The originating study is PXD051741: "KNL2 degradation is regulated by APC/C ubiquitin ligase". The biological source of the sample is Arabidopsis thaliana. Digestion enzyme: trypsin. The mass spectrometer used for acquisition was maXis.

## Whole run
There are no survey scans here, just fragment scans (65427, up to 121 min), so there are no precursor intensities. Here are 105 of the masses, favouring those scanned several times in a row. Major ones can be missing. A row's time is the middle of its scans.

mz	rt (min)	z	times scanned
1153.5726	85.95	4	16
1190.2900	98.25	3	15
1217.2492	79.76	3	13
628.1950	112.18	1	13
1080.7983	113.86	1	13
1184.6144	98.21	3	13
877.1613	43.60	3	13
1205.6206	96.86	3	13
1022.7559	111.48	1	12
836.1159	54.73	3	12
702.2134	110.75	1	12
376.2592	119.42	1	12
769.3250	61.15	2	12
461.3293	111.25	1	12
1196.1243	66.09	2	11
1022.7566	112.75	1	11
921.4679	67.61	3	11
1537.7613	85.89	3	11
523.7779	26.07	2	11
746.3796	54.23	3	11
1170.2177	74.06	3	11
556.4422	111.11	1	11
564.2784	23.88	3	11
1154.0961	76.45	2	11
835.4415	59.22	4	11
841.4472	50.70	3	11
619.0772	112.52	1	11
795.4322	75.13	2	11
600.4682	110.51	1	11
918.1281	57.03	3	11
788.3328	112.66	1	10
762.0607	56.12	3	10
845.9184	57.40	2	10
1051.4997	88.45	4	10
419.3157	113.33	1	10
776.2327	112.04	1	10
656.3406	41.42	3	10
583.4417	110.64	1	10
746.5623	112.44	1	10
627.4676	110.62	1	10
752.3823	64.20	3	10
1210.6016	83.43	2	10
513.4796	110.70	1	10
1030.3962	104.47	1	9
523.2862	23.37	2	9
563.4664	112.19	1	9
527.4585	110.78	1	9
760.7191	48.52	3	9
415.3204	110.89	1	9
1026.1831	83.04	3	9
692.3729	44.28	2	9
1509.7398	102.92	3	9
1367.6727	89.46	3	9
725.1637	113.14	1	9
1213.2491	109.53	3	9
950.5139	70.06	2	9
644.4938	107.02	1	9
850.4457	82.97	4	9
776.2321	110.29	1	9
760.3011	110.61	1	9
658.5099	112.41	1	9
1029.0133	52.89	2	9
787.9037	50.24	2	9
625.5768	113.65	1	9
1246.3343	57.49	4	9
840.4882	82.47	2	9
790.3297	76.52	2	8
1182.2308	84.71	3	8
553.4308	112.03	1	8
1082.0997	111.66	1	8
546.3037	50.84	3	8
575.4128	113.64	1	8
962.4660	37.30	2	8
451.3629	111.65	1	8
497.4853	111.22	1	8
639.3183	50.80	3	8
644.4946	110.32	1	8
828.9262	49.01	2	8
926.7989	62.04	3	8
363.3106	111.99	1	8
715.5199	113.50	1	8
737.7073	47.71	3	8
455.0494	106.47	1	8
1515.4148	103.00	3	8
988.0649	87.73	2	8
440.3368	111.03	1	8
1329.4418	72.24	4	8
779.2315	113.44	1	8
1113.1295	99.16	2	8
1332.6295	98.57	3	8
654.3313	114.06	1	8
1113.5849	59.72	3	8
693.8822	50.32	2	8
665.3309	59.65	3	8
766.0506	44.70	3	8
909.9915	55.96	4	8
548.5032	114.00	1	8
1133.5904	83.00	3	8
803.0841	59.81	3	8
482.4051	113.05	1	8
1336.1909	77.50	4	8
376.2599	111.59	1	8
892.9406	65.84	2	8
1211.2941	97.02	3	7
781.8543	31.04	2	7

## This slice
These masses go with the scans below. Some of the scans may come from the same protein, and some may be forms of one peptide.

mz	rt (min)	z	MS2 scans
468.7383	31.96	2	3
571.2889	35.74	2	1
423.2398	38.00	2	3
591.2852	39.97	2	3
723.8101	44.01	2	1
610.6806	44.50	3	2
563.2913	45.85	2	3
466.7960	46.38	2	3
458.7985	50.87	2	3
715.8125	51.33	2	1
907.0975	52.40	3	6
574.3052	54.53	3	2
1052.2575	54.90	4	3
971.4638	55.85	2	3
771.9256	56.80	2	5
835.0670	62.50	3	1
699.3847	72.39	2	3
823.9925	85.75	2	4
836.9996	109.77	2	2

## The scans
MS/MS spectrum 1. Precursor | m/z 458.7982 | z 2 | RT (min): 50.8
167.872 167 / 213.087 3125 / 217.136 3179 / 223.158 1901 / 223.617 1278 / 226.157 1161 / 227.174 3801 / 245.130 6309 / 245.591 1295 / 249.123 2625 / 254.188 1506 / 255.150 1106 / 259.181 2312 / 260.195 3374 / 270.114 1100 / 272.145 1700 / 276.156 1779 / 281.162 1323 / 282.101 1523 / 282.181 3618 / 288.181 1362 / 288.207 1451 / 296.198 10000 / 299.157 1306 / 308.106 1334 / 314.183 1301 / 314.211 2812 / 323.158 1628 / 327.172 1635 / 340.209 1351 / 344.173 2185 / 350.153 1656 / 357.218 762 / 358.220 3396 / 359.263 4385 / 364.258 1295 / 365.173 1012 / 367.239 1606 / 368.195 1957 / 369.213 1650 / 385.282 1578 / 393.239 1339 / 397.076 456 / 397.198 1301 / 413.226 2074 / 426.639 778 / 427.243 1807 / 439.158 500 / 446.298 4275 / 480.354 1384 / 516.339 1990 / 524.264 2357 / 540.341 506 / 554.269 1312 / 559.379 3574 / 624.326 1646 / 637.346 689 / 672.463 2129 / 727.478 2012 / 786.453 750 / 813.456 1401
Best match: IMILSVLK (almost certain)
Source protein: UDP-glucose:glycoprotein glucosyltransferase (UGGT, Q0WL80)
Fragment assignments:
260.195,y2
359.263,y3
446.298,y4
559.379,y5
672.463,y6
245.130,b2
358.220,b3
340.209,b3-H2O
217.136,a2

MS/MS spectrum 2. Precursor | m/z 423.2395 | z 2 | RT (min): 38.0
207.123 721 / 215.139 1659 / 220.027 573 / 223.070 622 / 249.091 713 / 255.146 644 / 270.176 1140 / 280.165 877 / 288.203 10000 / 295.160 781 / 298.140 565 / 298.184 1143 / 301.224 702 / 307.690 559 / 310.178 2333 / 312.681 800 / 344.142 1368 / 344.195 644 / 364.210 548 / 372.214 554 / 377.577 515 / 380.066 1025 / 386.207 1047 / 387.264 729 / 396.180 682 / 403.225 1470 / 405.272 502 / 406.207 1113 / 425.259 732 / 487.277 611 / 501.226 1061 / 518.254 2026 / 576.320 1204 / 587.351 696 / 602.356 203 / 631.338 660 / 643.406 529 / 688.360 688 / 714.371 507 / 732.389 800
Best match: ITIDDLR (highly likely)
Source protein: UDP-glucose:glycoprotein glucosyltransferase (UGGT, Q0WL80) (or a close relative)
Fragment assignments:
288.203,y2
403.225,y3
518.254,y4
631.338,y5
732.389,y6
215.139,b2
386.207,y3-NH3
501.226,y4-NH3
714.371,y6-H2O
344.142,int. IDD

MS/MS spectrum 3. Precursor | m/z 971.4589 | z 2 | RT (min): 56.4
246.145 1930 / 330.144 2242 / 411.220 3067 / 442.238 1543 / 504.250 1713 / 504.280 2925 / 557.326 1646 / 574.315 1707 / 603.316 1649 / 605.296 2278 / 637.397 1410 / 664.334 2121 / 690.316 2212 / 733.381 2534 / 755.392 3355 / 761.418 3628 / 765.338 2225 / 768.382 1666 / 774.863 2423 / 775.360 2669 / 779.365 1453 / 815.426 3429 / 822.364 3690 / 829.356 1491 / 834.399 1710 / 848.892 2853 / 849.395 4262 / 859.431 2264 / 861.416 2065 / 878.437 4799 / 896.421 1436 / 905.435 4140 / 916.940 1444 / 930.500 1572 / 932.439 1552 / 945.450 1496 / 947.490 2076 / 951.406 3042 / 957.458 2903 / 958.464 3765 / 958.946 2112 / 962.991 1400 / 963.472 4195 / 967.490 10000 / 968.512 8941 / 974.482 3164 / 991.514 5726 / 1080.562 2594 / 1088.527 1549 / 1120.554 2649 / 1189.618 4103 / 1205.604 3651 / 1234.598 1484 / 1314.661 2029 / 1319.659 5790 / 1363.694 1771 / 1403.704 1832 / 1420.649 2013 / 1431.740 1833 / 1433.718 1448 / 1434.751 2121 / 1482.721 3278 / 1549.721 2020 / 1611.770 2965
Best match: MAQEYNFEYELITYK (about even)
Source protein: UDP-glucose:glycoprotein glucosyltransferase (UGGT, Q0WL80), if the peptide is right
Fragment assignments:
411.220,y3
637.397,y5
1205.604,y9
603.316,y9(2+)
1319.659,y10
1482.721,y11
1611.770,y12
861.416,y13-H2O(2+)

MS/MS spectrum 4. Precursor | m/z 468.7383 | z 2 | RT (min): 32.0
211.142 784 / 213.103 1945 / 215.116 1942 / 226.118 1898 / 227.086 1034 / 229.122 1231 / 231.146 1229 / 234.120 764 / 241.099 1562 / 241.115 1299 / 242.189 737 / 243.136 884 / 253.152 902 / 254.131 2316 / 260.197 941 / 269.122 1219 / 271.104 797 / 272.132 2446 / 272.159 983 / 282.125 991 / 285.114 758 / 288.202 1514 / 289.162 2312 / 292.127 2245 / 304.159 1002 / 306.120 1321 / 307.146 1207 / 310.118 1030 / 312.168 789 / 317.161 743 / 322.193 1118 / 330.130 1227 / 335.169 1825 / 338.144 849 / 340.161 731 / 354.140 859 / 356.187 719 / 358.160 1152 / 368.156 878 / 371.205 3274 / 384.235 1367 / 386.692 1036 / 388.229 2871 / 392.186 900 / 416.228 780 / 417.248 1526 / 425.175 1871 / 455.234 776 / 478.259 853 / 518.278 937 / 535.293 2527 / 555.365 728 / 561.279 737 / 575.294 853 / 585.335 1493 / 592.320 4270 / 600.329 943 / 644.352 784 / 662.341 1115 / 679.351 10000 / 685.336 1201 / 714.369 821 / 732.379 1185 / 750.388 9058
Best match: WASGFVGGR (almost certain)
Source protein: UDP-glucose:glycoprotein glucosyltransferase (UGGT, Q0WL80)
Fragment assignments:
289.162,y3
388.229,y4
535.293,y5
592.320,y6
679.351,y7
750.388,y8
215.116,y2-NH3
272.132,y3-NH3
371.205,y4-NH3
575.294,y6-NH3
732.379,y8-H2O
317.161,a3
292.127,int. SGF

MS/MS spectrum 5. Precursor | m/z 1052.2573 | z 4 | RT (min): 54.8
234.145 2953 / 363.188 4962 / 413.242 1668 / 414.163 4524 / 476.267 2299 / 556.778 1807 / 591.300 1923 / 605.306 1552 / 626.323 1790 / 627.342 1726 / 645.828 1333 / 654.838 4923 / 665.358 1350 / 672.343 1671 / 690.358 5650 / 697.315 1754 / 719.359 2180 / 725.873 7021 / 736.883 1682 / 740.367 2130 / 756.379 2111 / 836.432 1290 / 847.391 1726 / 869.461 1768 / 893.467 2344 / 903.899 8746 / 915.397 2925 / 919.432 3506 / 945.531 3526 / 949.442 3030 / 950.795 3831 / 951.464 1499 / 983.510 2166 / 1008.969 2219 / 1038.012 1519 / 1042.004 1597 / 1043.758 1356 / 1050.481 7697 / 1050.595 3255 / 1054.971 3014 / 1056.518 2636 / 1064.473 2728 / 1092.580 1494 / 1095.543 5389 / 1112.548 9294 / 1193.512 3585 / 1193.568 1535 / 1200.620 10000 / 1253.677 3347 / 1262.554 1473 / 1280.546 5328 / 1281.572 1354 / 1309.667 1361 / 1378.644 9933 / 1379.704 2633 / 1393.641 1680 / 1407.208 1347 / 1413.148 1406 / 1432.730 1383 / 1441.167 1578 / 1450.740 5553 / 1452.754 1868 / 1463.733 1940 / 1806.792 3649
Best match: ILGEDVELNEPVAAP(ox)ATDKPNPLPSNDISEDTEQDLESK (less likely); alternatively ILGEDVELNEPVAAPATDKP(ox)NPLPSNDISEDTEQDLESK (less likely)
Positional isomers that this scan does not fully resolve.
Source protein: UDP-glucose:glycoprotein glucosyltransferase (UGGT, Q0WL80), if the peptide is right
Fragment assignments (top candidate):
234.145,y2
363.188,y3
476.267,y4
591.300,y5
719.359,y6
949.442,y8
1064.473,y9
1193.512,y10
1280.546,y11
1393.641,y12
697.315,y12(2+)
1806.792,y16
903.899,y16(2+)
1008.969,y18(2+)
1378.644,y25(2+)
919.432,y25(3+)
413.242,b4
627.342,b6
756.379,b7
869.461,b8
983.510,b9
1112.548,b10
1379.704,b13
1450.740,b14
1095.543,b21(2+)
1200.620,b23(2+)
1407.208,b27(2+)
1463.733,b28(2+)
1262.554,y11-H2O
1441.167,y27-NH3(2+)
1432.730,b14-H2O
414.163,int. PSND

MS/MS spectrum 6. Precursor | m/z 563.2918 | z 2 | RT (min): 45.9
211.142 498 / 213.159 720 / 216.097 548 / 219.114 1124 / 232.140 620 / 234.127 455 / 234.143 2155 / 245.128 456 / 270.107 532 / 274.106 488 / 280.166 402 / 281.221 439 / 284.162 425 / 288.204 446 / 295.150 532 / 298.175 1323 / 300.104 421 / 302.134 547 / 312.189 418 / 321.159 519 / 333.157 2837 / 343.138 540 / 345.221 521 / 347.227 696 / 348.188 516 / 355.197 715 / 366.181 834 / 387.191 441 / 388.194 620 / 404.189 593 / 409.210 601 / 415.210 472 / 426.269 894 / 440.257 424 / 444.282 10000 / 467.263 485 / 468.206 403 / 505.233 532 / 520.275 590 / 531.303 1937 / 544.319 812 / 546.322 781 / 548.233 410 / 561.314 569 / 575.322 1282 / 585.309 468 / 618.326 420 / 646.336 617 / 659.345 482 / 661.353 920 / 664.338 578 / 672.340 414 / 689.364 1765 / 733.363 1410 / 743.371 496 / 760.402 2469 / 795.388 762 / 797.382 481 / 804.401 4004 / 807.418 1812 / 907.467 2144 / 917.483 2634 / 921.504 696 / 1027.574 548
Best match: AFFANMPLSK (almost certain)
Source protein: UDP-glucose:glycoprotein glucosyltransferase (UGGT, Q0WL80)
Fragment assignments:
234.143,y2
347.227,y3
444.282,y4
575.322,y5
689.364,y6
760.402,y7
907.467,y8
219.114,b2
366.181,b3
426.269,y4-H2O
672.340,y6-NH3
743.371,y7-NH3
280.166,int. PLS-H2O
298.175,int. PLS
333.157,int. FAN

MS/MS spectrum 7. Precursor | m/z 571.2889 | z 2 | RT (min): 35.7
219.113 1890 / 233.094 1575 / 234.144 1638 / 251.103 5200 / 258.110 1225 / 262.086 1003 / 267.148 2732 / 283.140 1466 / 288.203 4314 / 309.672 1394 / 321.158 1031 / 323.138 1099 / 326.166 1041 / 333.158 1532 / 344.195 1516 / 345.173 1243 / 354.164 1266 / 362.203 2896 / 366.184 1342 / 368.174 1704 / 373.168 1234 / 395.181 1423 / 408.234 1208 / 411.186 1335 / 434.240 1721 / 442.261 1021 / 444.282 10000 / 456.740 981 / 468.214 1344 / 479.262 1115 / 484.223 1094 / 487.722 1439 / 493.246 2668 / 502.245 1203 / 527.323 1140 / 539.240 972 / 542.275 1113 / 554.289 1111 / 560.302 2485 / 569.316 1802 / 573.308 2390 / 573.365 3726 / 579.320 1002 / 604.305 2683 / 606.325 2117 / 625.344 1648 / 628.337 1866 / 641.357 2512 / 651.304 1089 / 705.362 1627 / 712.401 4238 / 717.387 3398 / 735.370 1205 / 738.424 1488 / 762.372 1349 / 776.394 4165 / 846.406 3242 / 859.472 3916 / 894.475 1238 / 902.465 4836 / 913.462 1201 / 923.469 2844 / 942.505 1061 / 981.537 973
Against scan 6, this peptide measures about 15.99 Da heavier. Recurring here: scan 6's b2, b3, y2 and y4. Shifted by that mass: scan 6's y6 to 705.362, y7 to 776.394, y8 to 923.469.
Best match: AFFANM(ox)PLSK (almost certain)
Source protein: UDP-glucose:glycoprotein glucosyltransferase (UGGT, Q0WL80)
Fragment assignments:
234.144,y2
444.282,y4
705.362,y6
776.394,y7
923.469,y8
219.113,b2
366.184,b3
527.323,y5-CH4SO
573.308,y5-H2O
712.401,y7-CH4SO
859.472,y8-CH4SO
333.158,int. FAN
Another precursor seems to contribute: DYQELMNTK (2+), giving y3 362.203, y4 493.246, y5 606.325, y6 735.370

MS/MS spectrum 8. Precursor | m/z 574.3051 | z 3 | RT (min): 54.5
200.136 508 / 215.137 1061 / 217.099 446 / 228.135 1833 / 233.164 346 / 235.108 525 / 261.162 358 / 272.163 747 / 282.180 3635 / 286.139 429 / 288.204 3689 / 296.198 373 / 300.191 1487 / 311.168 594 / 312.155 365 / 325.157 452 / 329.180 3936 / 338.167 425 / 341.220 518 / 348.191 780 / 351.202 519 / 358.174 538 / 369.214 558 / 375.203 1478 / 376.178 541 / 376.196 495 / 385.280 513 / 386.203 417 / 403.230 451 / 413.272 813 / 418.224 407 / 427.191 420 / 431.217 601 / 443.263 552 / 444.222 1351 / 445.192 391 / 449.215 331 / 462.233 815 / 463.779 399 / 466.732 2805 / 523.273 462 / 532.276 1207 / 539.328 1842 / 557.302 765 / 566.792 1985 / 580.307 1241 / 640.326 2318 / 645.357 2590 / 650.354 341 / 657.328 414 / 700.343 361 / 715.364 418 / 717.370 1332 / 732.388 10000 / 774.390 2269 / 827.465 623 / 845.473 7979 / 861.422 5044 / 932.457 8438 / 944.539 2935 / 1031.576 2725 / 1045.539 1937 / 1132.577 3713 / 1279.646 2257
Best match: TINIFSIASGHLYER (almost certain)
Source protein: UDP-glucose:glycoprotein glucosyltransferase (UGGT, Q0WL80)
Fragment assignments:
580.307,y4
717.370,y5
774.390,y6
861.422,y7
431.217,y7(2+)
932.457,y8
466.732,y8(2+)
1045.539,y9
523.273,y9(2+)
1132.577,y10
566.792,y10(2+)
1279.646,y11
640.326,y11(2+)
215.137,b2
329.180,b3
449.215,y3-H2O
700.343,y5-NH3
311.168,b3-H2O
312.155,b3-NH3
217.099,int. FS-H2O
228.135,int. IN
233.164,int. IF-CO
235.108,int. FS
261.162,int. IF
272.163,int. SIA
341.220,int. INI
348.191,int. IFS
375.203,int. NIF
462.233,int. NIFS
Another precursor seems to contribute: LSVLSLEDLR (2+), giving y2 288.204, b3 300.191, y3 403.230, y4 532.276, y5 645.357, y6 732.388, y7 845.473, y8 944.539, y9 1031.576

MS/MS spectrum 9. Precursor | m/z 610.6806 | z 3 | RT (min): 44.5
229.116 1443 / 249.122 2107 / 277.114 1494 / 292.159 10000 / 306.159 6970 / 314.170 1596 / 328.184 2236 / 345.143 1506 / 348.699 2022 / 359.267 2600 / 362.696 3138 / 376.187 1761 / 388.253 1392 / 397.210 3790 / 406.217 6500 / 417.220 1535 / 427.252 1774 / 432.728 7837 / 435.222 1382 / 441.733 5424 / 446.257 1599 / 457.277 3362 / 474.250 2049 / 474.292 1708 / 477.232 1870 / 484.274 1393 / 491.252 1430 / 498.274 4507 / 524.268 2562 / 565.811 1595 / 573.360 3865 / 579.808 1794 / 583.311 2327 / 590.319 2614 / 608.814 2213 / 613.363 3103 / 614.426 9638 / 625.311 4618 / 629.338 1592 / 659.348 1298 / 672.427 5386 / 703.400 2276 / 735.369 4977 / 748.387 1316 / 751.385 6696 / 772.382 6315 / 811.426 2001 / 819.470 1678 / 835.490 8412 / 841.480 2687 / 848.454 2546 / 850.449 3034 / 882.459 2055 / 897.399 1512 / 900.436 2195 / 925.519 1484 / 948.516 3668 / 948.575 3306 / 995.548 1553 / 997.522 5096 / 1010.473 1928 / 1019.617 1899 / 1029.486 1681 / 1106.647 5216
Best match: GRPYHISALYVVDLVK (almost certain)
Source protein: UDP-glucose:glycoprotein glucosyltransferase (UGGT, Q0WL80)
Fragment assignments:
359.267,y3
474.292,y4
573.360,y5
672.427,y6
835.490,y7
948.575,y8
1019.617,y9
1106.647,y10
474.250,b4
306.159,b5(2+)
362.696,b6(2+)
811.426,b7
406.217,b7(2+)
882.459,b8
441.733,b8(2+)
995.548,b9
498.274,b9(2+)
579.808,b10(2+)
629.338,b11(2+)
229.116,b4-NH3(2+)
397.210,b7-H2O(2+)
432.728,b8-H2O(2+)
314.170,int. VVD
427.252,int. VVDL
435.222,int. SALY
477.232,int. YVVD

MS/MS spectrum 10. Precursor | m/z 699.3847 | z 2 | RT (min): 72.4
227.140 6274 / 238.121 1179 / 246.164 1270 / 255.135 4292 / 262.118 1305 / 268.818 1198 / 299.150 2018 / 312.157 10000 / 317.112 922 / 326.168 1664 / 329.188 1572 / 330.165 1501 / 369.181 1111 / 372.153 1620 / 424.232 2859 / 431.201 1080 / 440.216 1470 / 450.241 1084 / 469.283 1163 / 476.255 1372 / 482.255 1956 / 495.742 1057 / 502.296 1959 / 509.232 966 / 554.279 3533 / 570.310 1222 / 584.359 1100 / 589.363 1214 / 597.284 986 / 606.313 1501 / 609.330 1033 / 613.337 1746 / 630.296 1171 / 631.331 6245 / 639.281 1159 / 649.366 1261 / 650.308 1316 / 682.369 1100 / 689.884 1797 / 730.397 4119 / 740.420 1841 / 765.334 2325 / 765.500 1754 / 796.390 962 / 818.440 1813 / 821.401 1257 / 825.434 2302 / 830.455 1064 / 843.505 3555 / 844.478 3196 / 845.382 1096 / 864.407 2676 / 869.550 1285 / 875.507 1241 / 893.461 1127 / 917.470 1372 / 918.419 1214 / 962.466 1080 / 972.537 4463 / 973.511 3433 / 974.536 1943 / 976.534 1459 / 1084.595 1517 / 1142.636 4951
Best match: unknown

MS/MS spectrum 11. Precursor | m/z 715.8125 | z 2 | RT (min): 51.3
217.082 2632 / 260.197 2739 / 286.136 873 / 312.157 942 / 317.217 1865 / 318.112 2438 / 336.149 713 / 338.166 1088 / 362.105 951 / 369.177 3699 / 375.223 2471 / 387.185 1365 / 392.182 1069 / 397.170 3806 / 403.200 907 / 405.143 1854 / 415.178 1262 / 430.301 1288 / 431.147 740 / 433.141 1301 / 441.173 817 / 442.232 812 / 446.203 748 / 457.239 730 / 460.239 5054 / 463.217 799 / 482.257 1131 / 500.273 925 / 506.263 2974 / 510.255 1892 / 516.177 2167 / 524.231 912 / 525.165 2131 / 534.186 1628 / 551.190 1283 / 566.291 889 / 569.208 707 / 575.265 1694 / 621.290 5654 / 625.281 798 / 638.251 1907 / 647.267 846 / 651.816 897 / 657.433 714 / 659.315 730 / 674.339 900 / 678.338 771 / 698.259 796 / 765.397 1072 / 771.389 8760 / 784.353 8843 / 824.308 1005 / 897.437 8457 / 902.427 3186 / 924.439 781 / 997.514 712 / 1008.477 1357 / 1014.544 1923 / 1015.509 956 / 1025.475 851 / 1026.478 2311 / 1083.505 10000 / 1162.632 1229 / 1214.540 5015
Best match: TDMGELYDMDIK (almost certain)
Source protein: UDP-glucose:glycoprotein glucosyltransferase (UGGT, Q0WL80)
Fragment assignments:
260.197,y2
375.223,y3
506.263,y4
621.290,y5
784.353,y6
897.437,y7
1026.478,y8
1083.505,y9
1214.540,y10
217.082,b2
405.143,b4
534.186,b5
647.267,b6
1008.477,y8-H2O
516.177,b5-H2O
318.112,int. MGE
392.182,int. LYD
433.141,int. DMGE
463.217,int. GELY
525.165,int. YDMD

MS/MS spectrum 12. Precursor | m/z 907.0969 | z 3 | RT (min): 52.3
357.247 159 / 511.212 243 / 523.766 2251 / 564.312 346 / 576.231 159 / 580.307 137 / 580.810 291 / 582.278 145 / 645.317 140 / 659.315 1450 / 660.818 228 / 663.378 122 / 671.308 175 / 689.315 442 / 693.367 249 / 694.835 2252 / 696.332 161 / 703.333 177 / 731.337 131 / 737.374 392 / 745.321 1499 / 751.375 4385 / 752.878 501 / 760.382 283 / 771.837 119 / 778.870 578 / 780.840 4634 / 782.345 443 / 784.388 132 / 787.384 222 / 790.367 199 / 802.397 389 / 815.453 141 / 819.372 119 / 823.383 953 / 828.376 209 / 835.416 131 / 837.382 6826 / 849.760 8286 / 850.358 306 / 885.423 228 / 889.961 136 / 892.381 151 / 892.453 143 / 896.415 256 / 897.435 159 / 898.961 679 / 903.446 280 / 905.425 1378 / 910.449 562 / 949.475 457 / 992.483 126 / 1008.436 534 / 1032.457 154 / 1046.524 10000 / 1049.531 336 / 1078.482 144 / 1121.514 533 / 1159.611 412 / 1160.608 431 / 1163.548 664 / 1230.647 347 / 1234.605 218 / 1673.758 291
Best match: unidentified

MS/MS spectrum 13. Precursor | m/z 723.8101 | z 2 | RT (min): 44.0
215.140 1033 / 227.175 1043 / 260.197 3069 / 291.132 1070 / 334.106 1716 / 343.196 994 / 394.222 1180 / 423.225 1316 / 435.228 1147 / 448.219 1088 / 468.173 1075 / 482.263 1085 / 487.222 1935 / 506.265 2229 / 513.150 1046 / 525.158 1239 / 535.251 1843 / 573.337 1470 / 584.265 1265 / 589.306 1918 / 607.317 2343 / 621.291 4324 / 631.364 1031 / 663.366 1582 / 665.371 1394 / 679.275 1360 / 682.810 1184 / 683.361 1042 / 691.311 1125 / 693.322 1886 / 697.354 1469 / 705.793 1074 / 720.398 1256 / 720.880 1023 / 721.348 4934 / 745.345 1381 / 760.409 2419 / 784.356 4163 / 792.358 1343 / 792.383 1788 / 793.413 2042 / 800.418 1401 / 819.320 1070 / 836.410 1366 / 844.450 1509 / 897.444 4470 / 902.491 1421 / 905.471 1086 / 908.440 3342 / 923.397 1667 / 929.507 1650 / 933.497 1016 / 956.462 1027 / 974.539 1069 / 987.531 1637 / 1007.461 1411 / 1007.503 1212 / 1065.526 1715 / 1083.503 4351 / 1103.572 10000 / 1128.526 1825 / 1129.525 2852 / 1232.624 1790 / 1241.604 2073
Compared with scan 11, this peptide measures about 16.00 Da heavier. The peaks in common include scan 11's y2, y4, y5, y6, y7 and y9.
Best match: TDM(ox)GELYDMDIK (almost certain)
Source protein: UDP-glucose:glycoprotein glucosyltransferase (UGGT, Q0WL80)
Fragment assignments:
260.197,y2
506.265,y4
621.291,y5
784.356,y6
897.444,y7
1083.503,y9

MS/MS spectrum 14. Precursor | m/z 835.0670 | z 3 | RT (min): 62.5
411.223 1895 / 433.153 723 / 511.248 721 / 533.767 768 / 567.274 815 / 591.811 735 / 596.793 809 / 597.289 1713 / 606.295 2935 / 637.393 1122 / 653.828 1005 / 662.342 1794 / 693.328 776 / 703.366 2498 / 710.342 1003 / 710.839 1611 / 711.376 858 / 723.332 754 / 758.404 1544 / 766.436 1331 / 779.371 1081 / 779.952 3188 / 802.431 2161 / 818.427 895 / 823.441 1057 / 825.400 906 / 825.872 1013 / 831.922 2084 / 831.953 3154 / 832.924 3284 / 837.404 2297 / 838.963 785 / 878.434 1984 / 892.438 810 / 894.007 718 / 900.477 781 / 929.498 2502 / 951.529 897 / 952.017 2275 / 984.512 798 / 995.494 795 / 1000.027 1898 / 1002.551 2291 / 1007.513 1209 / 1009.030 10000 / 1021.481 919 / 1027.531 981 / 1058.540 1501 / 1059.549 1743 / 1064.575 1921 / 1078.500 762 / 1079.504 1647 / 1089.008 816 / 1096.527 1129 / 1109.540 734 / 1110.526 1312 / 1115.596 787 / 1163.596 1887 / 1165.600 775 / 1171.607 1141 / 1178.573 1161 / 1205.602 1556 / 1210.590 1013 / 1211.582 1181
Best match: DVIPHMAQEYNFEYELITYK (highly likely)
Source protein: UDP-glucose:glycoprotein glucosyltransferase (UGGT, Q0WL80)
Fragment assignments:
411.223,y3
637.393,y5
766.436,y6
929.498,y7
1058.540,y8
1205.602,y9
892.438,b8
1021.481,b9
511.248,b9(2+)
723.332,b12(2+)
1079.504,y17-H2O(2+)
1089.008,b18-NH3(2+)
1059.549,y8 iso1

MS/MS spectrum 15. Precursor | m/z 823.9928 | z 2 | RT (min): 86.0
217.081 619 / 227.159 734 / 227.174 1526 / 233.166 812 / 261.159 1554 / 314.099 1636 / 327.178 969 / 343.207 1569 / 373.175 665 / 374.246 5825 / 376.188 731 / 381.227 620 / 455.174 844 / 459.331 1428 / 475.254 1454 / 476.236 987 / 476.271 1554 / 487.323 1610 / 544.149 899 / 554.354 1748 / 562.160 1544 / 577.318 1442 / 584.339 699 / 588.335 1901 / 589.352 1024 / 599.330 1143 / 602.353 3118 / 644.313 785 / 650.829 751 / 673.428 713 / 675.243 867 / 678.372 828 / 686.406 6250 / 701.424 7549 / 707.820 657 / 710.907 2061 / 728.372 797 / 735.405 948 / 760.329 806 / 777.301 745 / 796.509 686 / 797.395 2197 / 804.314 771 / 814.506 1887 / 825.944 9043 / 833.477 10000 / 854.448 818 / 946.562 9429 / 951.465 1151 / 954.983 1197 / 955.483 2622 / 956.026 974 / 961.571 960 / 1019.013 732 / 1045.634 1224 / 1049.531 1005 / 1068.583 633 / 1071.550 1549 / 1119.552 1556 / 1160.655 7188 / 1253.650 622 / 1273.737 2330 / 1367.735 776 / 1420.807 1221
Best match: ILFLDVIFPLSLEK (almost certain)
Source protein: UDP-glucose:glycoprotein glucosyltransferase (UGGT, Q0WL80)
Fragment assignments:
476.271,y4
589.352,y5
686.406,y6
833.477,y7
946.562,y8
1045.634,y9
1160.655,y10
1273.737,y11
1420.807,y12
710.907,y12(2+)
227.174,b2
374.246,b3
487.323,b4
602.353,b5
701.424,b6
814.506,b7
961.571,b8
584.339,b5-H2O
459.331,a4
673.428,a6
233.166,int. LF-CO
261.159,int. LF
376.188,int. FLD
475.254,int. FLDV
Another precursor seems to contribute: DSEDDLFPSVLDALNEIAFHPK (3+), giving y3 381.227, b5 562.160, y5 599.330, b6 675.243, y9 1068.583, y12 1367.735

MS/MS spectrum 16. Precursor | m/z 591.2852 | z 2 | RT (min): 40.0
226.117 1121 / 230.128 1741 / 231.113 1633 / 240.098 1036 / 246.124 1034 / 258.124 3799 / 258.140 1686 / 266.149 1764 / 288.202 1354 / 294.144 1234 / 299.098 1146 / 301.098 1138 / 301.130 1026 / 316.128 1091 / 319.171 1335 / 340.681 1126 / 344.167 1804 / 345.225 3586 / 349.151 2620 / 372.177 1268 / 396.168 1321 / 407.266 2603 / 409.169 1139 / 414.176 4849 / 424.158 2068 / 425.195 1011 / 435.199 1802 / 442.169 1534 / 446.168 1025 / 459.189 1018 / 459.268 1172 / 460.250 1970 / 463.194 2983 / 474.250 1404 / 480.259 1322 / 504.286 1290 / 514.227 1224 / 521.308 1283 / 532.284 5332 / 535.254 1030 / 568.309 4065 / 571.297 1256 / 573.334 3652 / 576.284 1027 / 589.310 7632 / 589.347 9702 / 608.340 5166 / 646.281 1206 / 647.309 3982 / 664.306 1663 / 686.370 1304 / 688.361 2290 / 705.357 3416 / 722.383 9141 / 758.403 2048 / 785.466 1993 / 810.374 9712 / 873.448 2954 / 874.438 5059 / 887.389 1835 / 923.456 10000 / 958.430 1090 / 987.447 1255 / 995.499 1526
Best match: EGSWNSNFLK (almost certain)
Source protein: UDP-glucose:glycoprotein glucosyltransferase (UGGT, Q0WL80)
Fragment assignments:
407.266,y3
521.308,y4
608.340,y5
722.383,y6
995.499,y8
504.286,y4-NH3
705.357,y6-NH3
442.169,b4-H2O

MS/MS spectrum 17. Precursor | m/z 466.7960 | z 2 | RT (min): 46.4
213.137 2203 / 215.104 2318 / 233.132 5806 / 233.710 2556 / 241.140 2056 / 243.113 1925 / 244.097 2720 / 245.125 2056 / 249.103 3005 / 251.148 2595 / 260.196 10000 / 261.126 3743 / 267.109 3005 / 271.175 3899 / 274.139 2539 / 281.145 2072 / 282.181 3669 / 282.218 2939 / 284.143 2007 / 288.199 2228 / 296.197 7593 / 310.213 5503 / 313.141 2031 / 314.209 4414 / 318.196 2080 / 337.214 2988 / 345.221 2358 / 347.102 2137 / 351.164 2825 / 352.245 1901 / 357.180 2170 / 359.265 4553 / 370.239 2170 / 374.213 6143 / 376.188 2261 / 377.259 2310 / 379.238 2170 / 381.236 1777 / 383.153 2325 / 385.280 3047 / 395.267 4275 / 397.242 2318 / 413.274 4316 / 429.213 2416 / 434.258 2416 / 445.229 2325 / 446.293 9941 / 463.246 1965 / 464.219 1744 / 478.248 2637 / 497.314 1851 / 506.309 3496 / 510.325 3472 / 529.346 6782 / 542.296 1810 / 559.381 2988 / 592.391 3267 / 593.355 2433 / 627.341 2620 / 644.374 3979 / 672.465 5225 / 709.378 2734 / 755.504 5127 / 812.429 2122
Against scan 1, the neutral mass is about 16.00 Da heavier. Shared peaks include scan 1's y2, y3, y4, y5 and y6. Shifted by that mass: that scan's b2 to 261.126, b3 to 374.213.
Best match: IM(ox)ILSVLK (almost certain)
Source protein: UDP-glucose:glycoprotein glucosyltransferase (UGGT, Q0WL80)
Fragment assignments:
260.196,y2
359.265,y3
446.293,y4
559.381,y5
672.465,y6
261.126,b2
374.213,b3
755.504,y7-CH4SO
243.113,b2-H2O
310.213,b3-CH4SO
510.325,b5-CH4SO
233.132,a2
296.197,int. ILS-H2O
314.209,int. ILS
413.274,int. ILSV

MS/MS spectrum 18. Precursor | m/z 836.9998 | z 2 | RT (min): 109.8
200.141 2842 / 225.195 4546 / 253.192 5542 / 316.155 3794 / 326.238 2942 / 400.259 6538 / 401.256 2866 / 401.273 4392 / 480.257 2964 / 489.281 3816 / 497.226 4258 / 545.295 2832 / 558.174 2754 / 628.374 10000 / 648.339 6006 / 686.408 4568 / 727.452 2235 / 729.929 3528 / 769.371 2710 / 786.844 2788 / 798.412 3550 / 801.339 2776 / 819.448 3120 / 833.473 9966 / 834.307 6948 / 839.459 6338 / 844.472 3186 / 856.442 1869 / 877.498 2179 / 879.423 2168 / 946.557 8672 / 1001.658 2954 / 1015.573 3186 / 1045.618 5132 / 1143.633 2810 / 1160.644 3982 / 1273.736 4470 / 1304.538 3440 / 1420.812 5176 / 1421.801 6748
Against scan 15, this peptide measures about 26.01 Da heavier. Shared peaks include scan 15's y6, y7, y8, y9, y10, y11 and y12. Moved by the same mass: scan 15's b2 to 253.192, b3 to 400.259, b5 to 628.374, b6 to 727.452.
Best match: (+26)-ILFLDVIFPLSLEK (more likely than not)
Source protein: UDP-glucose:glycoprotein glucosyltransferase (UGGT, Q0WL80), if the peptide is right
Fragment assignments:
686.408,y6
833.473,y7
946.557,y8
1045.618,y9
1160.644,y10
1273.736,y11
1420.812,y12
253.192,b2
400.259,b3
628.374,b5
727.452,b6
1143.633,y10-NH3
225.195,a2

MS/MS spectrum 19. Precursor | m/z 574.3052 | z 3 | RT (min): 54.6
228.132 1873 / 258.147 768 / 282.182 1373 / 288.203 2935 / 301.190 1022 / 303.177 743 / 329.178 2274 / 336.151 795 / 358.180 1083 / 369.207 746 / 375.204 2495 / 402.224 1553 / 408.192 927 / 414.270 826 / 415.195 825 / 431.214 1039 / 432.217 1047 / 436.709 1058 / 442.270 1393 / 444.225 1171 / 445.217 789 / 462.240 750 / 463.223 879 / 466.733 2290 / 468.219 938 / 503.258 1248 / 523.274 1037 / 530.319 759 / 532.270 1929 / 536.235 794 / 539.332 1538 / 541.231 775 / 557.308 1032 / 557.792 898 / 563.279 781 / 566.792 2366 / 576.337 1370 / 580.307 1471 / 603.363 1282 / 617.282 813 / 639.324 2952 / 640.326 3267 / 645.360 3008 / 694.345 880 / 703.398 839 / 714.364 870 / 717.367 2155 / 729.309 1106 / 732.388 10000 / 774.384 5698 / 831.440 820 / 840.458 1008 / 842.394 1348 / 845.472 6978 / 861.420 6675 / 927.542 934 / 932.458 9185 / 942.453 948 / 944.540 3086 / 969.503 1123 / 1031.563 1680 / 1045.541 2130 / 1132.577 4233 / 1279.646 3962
The same precursor as scan 8 and at about the same time. Shared peaks include scan 8's y8, y8(2+), y9, y9(2+), y10, y10(2+), y11 and y11(2+).
Best match: TINIFSIASGHLYER (almost certain)
Source protein: UDP-glucose:glycoprotein glucosyltransferase (UGGT, Q0WL80)
Fragment assignments:
580.307,y4
717.367,y5
774.384,y6
861.420,y7
431.214,y7(2+)
932.458,y8
466.733,y8(2+)
1045.541,y9
523.274,y9(2+)
1132.577,y10
566.792,y10(2+)
1279.646,y11
640.326,y11(2+)
329.178,b3
442.270,b4
563.279,y4-NH3
557.792,y10-H2O(2+)
301.190,a3
414.270,a4
228.132,int. IN
375.204,int. NIF
Another precursor seems to contribute: LSVLSLEDLR (2+), giving y2 288.203, y4 532.270, y5 645.360, y6 732.388, y7 845.472, y8 944.540

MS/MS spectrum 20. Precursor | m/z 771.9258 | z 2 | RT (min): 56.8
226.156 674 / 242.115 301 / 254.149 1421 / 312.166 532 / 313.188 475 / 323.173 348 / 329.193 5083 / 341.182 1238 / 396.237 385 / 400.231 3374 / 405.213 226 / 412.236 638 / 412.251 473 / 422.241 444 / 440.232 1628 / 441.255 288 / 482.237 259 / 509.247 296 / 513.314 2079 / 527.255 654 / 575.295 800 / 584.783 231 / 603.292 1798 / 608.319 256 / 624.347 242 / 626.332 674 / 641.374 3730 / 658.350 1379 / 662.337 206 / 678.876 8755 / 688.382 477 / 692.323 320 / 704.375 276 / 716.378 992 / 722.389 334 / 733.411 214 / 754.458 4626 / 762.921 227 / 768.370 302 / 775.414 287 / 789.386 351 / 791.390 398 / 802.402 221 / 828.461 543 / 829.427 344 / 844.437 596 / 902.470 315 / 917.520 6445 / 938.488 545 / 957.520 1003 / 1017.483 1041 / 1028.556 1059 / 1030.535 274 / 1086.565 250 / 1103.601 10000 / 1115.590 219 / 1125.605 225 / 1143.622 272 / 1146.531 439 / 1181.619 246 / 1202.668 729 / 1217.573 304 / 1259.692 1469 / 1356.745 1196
Best match: VSPGVWYLQLAPGR (almost certain)
Source protein: UDP-glucose:glycoprotein glucosyltransferase (UGGT, Q0WL80)
Fragment assignments:
329.193,y3
400.231,y4
513.314,y5
641.374,y6
754.458,y7
917.520,y8
1103.601,y9
1202.668,y10
1259.692,y11
1356.745,y12
678.876,y12(2+)
722.389,y13(2+)
341.182,b4
626.332,b6
789.386,b7
902.470,b8
1030.535,b9
1143.622,b10
312.166,y3-NH3
624.347,y6-NH3
1086.565,y9-NH3
323.173,b4-H2O
422.241,b5-H2O
608.319,b6-H2O
1125.605,b10-H2O
313.188,a4
762.921,p-H2O(2+)
242.115,int. SPG
254.149,int. PGV
405.213,int. YLQ
440.232,int. PGVW
603.292,int. PGVWY
716.378,int. PGVWYL

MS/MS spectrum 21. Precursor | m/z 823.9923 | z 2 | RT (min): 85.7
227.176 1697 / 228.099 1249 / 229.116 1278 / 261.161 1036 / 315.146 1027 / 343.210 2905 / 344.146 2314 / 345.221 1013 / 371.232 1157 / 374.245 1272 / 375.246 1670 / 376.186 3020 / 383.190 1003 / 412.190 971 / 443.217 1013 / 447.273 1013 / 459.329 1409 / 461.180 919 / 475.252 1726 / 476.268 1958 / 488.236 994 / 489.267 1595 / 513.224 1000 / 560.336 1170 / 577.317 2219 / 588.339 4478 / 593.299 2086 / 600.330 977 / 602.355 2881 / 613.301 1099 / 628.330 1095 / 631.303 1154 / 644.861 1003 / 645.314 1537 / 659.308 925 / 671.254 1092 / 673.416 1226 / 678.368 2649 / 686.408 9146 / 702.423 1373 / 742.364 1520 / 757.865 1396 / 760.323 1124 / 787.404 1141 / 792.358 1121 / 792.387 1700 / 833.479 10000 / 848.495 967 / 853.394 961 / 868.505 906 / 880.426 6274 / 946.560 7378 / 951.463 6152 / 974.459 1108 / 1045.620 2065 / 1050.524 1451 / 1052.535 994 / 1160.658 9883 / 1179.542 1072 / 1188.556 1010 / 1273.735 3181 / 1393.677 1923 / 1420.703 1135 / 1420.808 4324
The same precursor as scan 15 and at about the same time. Shared peaks include that scan's y4, y6, y7, y8, y9, y10, y11 and y12.
Best match: ILFLDVIFPLSLEK (almost certain)
Source protein: UDP-glucose:glycoprotein glucosyltransferase (UGGT, Q0WL80)
Fragment assignments:
476.268,y4
686.408,y6
833.479,y7
946.560,y8
1045.620,y9
1160.658,y10
1273.735,y11
1420.808,y12
227.176,b2
374.245,b3
602.355,b5
371.232,y3-H2O
376.186,int. FLD
475.252,int. FLDV
489.267,int. LFLD
Another precursor seems to contribute: IDGSGQMAITVDVEVASDTPHPAR (3+), giving y3 343.210, y5 577.317, y6 678.368, y8 880.426, y9 951.463, b10 974.459, b12 1188.556, y13 1393.677

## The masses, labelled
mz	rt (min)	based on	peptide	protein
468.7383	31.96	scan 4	WASGFVGGR	UGGT
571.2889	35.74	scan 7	AFFANM(ox)PLSK	UGGT
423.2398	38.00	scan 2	ITIDDLR	UGGT (or a close relative)
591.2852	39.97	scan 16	EGSWNSNFLK	UGGT
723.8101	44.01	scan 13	TDM(ox)GELYDMDIK	UGGT
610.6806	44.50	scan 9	GRPYHISALYVVDLVK	UGGT
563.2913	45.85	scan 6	AFFANMPLSK	UGGT
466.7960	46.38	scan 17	IM(ox)ILSVLK	UGGT
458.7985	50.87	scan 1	IMILSVLK	UGGT
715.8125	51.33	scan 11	TDMGELYDMDIK	UGGT
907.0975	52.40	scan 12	unknown	-
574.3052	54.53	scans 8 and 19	TINIFSIASGHLYER	UGGT
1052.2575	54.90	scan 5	ILGEDVELNEPVAAP(ox)ATDKPNPLPSNDISEDTEQDLESK (only a guess)	UGGT, if the peptide is right
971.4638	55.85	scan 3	MAQEYNFEYELITYK (uncertain)	UGGT, if the peptide is right
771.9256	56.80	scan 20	VSPGVWYLQLAPGR	UGGT
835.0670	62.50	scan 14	DVIPHMAQEYNFEYELITYK	UGGT
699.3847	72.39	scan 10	unknown	-
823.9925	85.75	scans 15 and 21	ILFLDVIFPLSLEK	UGGT
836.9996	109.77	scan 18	(+26)-ILFLDVIFPLSLEK (uncertain)	UGGT, if the peptide is right

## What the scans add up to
- Scans 1, 2, 4, 6, 7, 8, 9, 11, 13, 14, 15, 16, 17, 19, 20 and 21: 11 peptides of UDP-glucose:glycoprotein glucosyltransferase (UGGT, Q0WL80). These scans cover residues 1085-1094, 1185-1198, 1221-1227, 1261-1279, 1300-1314, 1318-1325, 1346-1365, 1385-1398, 1410-1421 and 1454-1469 of its 1613 residues. 1 of the peptides could also come from a close relative. Scans 3, 5 and 18 may belong here too.